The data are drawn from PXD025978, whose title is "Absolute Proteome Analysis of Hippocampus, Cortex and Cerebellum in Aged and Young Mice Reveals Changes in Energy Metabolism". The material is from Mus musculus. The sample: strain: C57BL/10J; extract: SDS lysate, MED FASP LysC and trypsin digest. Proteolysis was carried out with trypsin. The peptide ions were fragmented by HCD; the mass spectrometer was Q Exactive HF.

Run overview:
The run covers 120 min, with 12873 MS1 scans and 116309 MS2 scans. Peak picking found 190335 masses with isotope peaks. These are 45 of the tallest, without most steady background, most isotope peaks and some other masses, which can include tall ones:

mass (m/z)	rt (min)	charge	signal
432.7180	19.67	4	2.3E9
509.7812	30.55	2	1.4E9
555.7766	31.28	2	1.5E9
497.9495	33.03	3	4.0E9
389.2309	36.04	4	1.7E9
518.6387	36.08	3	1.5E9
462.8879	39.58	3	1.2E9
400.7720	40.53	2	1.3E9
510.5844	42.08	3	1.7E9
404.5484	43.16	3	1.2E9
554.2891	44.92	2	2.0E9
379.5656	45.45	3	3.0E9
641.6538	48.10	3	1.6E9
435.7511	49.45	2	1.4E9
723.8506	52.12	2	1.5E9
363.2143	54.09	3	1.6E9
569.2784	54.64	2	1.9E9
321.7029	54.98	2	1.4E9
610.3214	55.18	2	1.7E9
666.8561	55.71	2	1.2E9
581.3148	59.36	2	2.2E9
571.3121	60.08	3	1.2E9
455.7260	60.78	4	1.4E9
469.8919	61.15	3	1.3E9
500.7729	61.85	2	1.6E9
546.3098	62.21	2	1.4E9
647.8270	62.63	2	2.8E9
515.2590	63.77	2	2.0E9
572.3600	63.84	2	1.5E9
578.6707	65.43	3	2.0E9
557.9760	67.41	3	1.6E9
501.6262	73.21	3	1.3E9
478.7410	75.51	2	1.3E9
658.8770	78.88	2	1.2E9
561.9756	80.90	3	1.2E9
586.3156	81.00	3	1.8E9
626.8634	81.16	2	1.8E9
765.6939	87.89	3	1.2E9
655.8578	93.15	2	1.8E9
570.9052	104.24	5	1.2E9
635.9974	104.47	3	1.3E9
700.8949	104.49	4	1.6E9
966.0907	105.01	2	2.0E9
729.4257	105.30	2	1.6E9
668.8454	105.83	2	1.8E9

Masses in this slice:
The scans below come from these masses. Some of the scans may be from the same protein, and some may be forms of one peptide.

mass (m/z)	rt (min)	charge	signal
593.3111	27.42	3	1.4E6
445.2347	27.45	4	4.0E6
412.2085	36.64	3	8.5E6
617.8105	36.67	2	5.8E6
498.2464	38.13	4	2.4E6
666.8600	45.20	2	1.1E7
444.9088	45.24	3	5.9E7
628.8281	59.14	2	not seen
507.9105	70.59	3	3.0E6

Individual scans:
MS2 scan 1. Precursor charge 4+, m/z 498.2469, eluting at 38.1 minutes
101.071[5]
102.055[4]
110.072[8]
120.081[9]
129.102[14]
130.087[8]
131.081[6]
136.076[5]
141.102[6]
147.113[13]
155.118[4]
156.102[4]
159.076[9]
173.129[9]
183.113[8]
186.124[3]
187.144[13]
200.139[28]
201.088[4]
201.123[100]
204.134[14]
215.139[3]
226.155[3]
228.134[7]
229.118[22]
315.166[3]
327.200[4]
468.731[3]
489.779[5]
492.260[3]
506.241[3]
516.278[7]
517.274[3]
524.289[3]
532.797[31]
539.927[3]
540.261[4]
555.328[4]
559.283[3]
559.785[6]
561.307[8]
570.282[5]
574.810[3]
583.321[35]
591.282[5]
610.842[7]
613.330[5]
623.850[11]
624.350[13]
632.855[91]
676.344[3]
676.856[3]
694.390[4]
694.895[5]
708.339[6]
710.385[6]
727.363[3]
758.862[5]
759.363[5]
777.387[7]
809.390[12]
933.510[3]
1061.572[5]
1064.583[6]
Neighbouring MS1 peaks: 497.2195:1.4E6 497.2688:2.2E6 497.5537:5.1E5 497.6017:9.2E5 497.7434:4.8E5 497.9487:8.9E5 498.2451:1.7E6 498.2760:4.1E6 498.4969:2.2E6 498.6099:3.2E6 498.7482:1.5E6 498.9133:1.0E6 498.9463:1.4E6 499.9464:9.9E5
ID: TGTITTFEHAHNM(+15.99)RVMK
Reliability: possible
Other possibilities: TGTITTFEHAHNMRVM(+15.99)K (unlikely)
Too few site-determining ions to place the modification firmly.
Source protein: Elongation factor 2 (Eef2, P58252)
Peak identities under the best match: 147.113 y1; 570.282 y9++; 708.339 y11++; 758.862 y12++; 506.241 y12+++; 809.390 y13++; 539.927 y13+++; 159.076 b2; 129.102 y1-H2O; 130.087 y1-NH3; 777.387 y13-CH4SO++; 131.081 a2; 102.055 imm. E; 110.072 imm. H; 120.081 imm. F; 540.261 y13+++ isotope; 759.363 y12++ isotope

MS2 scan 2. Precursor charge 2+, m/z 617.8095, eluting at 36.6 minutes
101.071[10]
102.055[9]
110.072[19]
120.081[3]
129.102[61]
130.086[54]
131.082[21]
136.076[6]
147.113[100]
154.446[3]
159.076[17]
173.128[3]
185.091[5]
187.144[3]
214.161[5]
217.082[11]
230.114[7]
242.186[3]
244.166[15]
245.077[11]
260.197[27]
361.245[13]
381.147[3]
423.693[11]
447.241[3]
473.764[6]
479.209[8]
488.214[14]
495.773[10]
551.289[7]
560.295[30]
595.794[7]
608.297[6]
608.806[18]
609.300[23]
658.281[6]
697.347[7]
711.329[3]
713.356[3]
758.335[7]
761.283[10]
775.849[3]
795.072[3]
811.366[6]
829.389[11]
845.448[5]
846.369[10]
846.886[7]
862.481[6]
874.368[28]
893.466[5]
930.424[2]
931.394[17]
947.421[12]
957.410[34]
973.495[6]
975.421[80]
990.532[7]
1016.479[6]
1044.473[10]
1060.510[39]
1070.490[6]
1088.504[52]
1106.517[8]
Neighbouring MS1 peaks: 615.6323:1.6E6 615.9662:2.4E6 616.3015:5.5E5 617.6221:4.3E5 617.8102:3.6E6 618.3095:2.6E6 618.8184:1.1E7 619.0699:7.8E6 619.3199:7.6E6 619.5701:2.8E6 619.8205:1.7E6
ID: DEQERCITIK
Reliability: confident
Source protein: Elongation factor 2 (Eef2, P58252)
Peak identities: 147.113 y1; 260.197 y2; 361.245 y3; 862.481 y7; 990.532 y8; 495.773 y8++; 560.295 y9++; 245.077 b2; 658.281 b5; 761.283 b6; 381.147 b6++; 874.368 b7; 975.421 b8; 488.214 b8++; 1088.504 b9; 129.102 y1-H2O; 130.086 y1-NH3; 242.186 y2-H2O; 845.448 y7-NH3; 551.289 y9-H2O++; 957.410 b8-H2O; 479.209 b8-H2O++; 1070.490 b9-H2O; 217.082 a2; 947.421 a8; 1060.510 a9; 608.806 p-H2O++; 609.300 p-NH3++; 101.071 imm. Q; 102.055 imm. E

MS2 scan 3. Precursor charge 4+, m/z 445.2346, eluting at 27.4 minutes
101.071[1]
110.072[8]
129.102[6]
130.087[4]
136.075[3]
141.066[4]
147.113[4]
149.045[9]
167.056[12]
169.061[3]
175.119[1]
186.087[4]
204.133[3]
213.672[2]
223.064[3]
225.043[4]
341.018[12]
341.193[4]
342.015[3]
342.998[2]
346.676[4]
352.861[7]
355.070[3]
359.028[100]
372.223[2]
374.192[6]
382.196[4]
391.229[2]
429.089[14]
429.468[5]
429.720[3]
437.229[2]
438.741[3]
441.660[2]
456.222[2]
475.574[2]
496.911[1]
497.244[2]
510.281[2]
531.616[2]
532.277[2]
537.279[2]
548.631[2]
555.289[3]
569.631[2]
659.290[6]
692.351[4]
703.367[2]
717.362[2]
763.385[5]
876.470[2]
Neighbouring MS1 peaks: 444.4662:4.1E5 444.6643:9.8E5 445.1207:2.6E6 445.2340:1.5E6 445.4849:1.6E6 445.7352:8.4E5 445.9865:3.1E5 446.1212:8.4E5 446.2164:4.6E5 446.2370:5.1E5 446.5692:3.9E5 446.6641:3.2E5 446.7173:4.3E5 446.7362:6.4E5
ID: ANIRNM(+15.99)SVIAHVDHGK
Reliability: confident
Source protein: Elongation factor 2 (Eef2, P58252)
Peak identities: 147.113 y1; 204.133 y2; 341.193 y3; 456.222 y4; 555.289 y5; 692.351 y6; 346.676 y6++; 763.385 y7; 382.196 y7++; 876.470 y8; 438.741 y8++; 531.616 y14+++; 569.631 y15+++; 186.087 b2; 129.102 y1-H2O; 130.087 y1-NH3; 537.279 y5-H2O; 169.061 b2-NH3; 110.072 imm. H

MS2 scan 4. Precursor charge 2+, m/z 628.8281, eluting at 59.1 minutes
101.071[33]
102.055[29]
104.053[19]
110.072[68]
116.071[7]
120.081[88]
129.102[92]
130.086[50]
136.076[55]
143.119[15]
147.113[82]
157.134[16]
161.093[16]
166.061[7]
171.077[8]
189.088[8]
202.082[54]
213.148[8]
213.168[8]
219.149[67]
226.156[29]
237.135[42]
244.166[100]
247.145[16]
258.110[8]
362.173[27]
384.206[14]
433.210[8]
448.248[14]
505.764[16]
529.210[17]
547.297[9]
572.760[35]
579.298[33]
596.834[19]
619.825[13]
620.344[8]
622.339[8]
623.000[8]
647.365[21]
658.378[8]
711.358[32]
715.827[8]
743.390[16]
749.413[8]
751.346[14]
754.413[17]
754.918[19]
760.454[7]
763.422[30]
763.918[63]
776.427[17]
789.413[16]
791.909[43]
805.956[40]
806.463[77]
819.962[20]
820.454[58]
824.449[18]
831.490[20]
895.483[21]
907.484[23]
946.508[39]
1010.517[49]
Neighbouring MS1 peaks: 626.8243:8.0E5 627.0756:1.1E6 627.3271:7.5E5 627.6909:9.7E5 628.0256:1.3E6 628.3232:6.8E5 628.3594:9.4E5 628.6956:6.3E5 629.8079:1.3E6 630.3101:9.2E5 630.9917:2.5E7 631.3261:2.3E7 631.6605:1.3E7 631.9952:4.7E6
ID: VFDAIM(+15.99)NFRK
Reliability: confident
Source protein: Elongation factor 2 (Eef2, P58252)
Peak identities: 147.113 y1; 711.358 y5; 824.449 y6; 895.483 y7; 448.248 y7++; 1010.517 y8; 505.764 y8++; 579.298 y9++; 247.145 b2; 362.173 b3; 433.210 b4; 129.102 y1-H2O; 130.086 y1-NH3; 547.297 y4-NH3; 647.365 y5-CH4SO; 760.454 y6-CH4SO; 831.490 y7-CH4SO; 219.149 a2; 596.834 p-CH4SO++; 619.825 p-H2O++; 104.053 imm. M; 120.081 imm. F

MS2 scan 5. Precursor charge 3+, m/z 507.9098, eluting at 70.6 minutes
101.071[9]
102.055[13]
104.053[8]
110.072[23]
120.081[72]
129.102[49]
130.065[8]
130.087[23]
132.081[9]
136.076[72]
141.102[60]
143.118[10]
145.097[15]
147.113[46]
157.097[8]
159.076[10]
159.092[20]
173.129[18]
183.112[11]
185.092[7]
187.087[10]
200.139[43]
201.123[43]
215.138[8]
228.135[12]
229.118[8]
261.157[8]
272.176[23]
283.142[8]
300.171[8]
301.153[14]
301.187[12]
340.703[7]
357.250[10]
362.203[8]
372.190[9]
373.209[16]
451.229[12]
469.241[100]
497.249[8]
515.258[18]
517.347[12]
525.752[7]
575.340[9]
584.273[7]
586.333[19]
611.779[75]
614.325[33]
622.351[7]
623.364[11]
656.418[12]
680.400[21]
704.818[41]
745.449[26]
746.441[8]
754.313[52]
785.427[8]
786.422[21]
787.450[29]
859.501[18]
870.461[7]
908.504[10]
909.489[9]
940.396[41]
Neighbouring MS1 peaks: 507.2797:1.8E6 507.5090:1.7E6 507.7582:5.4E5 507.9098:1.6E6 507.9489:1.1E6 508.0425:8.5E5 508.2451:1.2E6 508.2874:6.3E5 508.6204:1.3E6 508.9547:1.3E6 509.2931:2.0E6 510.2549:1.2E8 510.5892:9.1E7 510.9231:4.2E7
ID: LWGDRYFDPAN(-17.03)GK
Reliability: likely
Source protein: Elongation factor 2 (Eef2, P58252), if the peptide is right
Peak identities: 147.113 y1; 301.153 y3; 372.190 y4; 469.241 y5; 584.273 y6; 525.752 y9++; 611.779 y11++; 704.818 y12++; 300.171 b2; 129.102 y1-H2O; 130.087 y1-NH3; 283.142 y3-H2O; 272.176 a2; 120.081 imm. F; 136.076 imm. Y; 159.092 imm. W

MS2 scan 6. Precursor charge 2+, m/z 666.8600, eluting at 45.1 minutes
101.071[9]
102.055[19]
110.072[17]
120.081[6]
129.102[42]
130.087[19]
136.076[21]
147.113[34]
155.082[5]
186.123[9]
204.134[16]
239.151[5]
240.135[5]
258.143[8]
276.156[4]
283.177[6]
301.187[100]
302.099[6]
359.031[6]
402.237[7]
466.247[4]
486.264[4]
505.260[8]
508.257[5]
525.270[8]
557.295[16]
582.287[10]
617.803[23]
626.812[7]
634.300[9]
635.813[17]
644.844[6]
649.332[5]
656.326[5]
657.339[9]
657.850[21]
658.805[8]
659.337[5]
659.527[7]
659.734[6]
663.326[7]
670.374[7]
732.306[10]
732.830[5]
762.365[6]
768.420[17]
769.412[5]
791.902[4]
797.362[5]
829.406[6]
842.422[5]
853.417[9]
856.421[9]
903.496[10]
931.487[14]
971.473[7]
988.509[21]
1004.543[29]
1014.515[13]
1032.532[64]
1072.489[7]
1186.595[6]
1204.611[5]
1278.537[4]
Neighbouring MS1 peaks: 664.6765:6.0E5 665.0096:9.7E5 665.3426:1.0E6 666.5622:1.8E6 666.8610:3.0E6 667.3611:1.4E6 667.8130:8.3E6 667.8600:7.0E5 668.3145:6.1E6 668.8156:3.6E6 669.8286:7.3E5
ID: VRIMGPNYTPGK
Reliability: probable
Source protein: Elongation factor 2 (Eef2, P58252)
Peak identities: 147.113 y1; 204.134 y2; 301.187 y3; 402.237 y4; 768.420 b7; 931.487 b8; 466.247 b8++; 1032.532 b9; 1186.595 b11; 129.102 y1-H2O; 130.087 y1-NH3; 186.123 y2-H2O; 283.177 y3-H2O; 239.151 b2-NH3; 1014.515 b9-H2O; 508.257 b9-NH3++; 1004.543 a9; 657.850 p-H2O++; 155.082 GP internal; 136.076 imm. Y

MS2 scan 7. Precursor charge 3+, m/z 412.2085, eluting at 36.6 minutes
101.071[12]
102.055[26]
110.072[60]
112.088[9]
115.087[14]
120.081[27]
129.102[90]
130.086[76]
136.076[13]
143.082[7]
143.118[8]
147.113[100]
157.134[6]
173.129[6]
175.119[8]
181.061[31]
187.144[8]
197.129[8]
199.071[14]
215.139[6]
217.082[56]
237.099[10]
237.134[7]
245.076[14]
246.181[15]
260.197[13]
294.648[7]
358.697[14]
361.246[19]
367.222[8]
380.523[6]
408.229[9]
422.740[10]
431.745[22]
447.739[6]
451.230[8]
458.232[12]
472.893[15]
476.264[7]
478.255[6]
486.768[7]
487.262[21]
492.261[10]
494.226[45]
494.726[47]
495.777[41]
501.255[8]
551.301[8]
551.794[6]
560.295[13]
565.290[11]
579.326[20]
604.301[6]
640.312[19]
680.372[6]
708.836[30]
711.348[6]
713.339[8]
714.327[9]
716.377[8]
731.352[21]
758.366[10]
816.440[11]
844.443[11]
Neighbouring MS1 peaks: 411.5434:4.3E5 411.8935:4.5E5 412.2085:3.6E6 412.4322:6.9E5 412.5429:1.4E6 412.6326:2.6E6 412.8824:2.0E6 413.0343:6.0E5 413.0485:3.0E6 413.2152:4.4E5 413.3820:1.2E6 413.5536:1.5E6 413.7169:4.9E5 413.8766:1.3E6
The same neutral mass as scan 2, at another charge and at about the same time. The peaks in common include scan 2's b2, y1, y2, y3, y8++ and y9++.
ID: DEQERCITIK
Reliability: confident
Source protein: Elongation factor 2 (Eef2, P58252)
Peak identities: 147.113 y1; 260.197 y2; 361.246 y3; 367.222 y6++; 431.745 y7++; 495.777 y8++; 560.295 y9++; 245.076 b2; 129.102 y1-H2O; 130.086 y1-NH3; 422.740 y7-H2O++; 486.768 y8-H2O++; 487.262 y8-NH3++; 217.082 a2; 101.071 imm. Q; 102.055 imm. E; 112.088 imm. R-NH3

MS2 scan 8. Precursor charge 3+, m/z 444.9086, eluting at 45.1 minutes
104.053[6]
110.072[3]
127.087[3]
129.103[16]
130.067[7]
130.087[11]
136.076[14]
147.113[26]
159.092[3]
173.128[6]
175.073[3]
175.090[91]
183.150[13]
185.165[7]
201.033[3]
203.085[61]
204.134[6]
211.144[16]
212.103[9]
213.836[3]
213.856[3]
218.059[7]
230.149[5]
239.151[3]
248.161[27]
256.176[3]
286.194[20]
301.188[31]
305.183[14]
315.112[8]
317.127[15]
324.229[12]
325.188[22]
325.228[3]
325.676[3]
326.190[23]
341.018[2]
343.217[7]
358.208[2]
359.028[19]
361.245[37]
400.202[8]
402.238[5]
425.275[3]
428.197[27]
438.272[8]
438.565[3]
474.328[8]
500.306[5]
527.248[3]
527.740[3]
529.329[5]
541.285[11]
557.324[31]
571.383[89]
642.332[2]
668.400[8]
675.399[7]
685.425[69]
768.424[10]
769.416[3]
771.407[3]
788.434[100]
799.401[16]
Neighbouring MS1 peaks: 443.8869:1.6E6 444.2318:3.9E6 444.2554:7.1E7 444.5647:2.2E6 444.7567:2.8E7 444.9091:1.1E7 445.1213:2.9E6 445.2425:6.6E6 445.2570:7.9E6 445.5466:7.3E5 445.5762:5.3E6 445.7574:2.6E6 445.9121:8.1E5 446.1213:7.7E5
The same neutral mass as scan 6, at another charge and at about the same time. Recurring here: scan 6's b7, y1, y2, y3 and y4.
ID: VRIMGPNYTPGK
Reliability: confident
Source protein: Elongation factor 2 (Eef2, P58252)
Peak identities: 147.113 y1; 204.134 y2; 301.188 y3; 402.238 y4; 256.176 b2; 500.306 b4; 557.324 b5; 768.424 b7; 129.103 y1-H2O; 130.087 y1-NH3; 239.151 b2-NH3; 529.329 a5; 104.053 imm. M; 136.076 imm. Y
Apparently also in the isolation window: VCNPIITK [z=2] - 203.085 b2; 248.161 y2; 317.127 b3; 361.245 y3; 474.328 y4; 571.383 y5; 685.425 y6; 788.434 y7

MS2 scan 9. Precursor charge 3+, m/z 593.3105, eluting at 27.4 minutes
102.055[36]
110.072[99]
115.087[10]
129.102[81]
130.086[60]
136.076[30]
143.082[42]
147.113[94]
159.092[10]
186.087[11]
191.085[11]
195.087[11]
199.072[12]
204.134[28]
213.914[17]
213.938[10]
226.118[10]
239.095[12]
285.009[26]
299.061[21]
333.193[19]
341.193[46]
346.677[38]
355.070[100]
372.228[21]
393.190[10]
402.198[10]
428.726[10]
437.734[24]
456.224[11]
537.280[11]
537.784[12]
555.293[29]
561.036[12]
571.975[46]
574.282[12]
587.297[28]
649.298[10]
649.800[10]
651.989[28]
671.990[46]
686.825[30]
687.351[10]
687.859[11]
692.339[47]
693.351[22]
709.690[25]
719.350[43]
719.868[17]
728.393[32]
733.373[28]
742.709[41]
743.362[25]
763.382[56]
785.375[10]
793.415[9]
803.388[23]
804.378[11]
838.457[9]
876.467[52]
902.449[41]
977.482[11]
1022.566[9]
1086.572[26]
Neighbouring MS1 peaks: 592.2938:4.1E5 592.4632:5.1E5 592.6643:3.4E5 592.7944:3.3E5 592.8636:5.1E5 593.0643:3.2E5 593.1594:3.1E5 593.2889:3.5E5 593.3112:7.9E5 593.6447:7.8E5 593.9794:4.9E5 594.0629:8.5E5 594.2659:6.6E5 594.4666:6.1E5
The same neutral mass as scan 3, at another charge and at about the same time. Recurring here: scan 3's y2, y3, y4, y5, y6, y6++, y7 and y8.
ID: ANIRNM(+15.99)SVIAHVDHGK
Reliability: confident
Source protein: Elongation factor 2 (Eef2, P58252)
Peak identities: 147.113 y1; 204.134 y2; 341.193 y3; 456.224 y4; 555.293 y5; 692.339 y6; 346.677 y6++; 763.382 y7; 876.467 y8; 186.087 b2; 803.388 b7; 402.198 b7++; 902.449 b8; 1086.572 b10; 129.102 y1-H2O; 130.086 y1-NH3; 537.280 y5-H2O; 785.375 b7-H2O; 393.190 b7-H2O++; 838.457 b8-CH4SO; 571.975 p-CH4SO+++; 587.297 p-H2O+++; 195.087 HG internal; 110.072 imm. H

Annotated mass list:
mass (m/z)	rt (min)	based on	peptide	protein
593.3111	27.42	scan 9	ANIRNM(+15.99)SVIAHVDHGK	Eef2
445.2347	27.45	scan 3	ANIRNM(+15.99)SVIAHVDHGK	Eef2
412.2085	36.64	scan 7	DEQERCITIK	Eef2
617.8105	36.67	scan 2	DEQERCITIK	Eef2
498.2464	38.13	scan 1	TGTITTFEHAHNM(+15.99)RVMK (site uncertain)	Eef2
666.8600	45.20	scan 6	VRIMGPNYTPGK	Eef2
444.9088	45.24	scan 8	VRIMGPNYTPGK	Eef2
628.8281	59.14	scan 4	VFDAIM(+15.99)NFRK	Eef2
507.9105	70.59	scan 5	LWGDRYFDPAN(-17.03)GK (uncertain)	Eef2, if the peptide is right

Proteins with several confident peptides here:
- Scans 1, 2, 3, 4, 6, 7, 8 and 9: 5 peptides of Elongation factor 2 (Eef2, P58252). These scans cover residues 17-32, 62-71, 300-309, 427-438 and 482-498 of its 858 residues. Scan 5 may belong here too.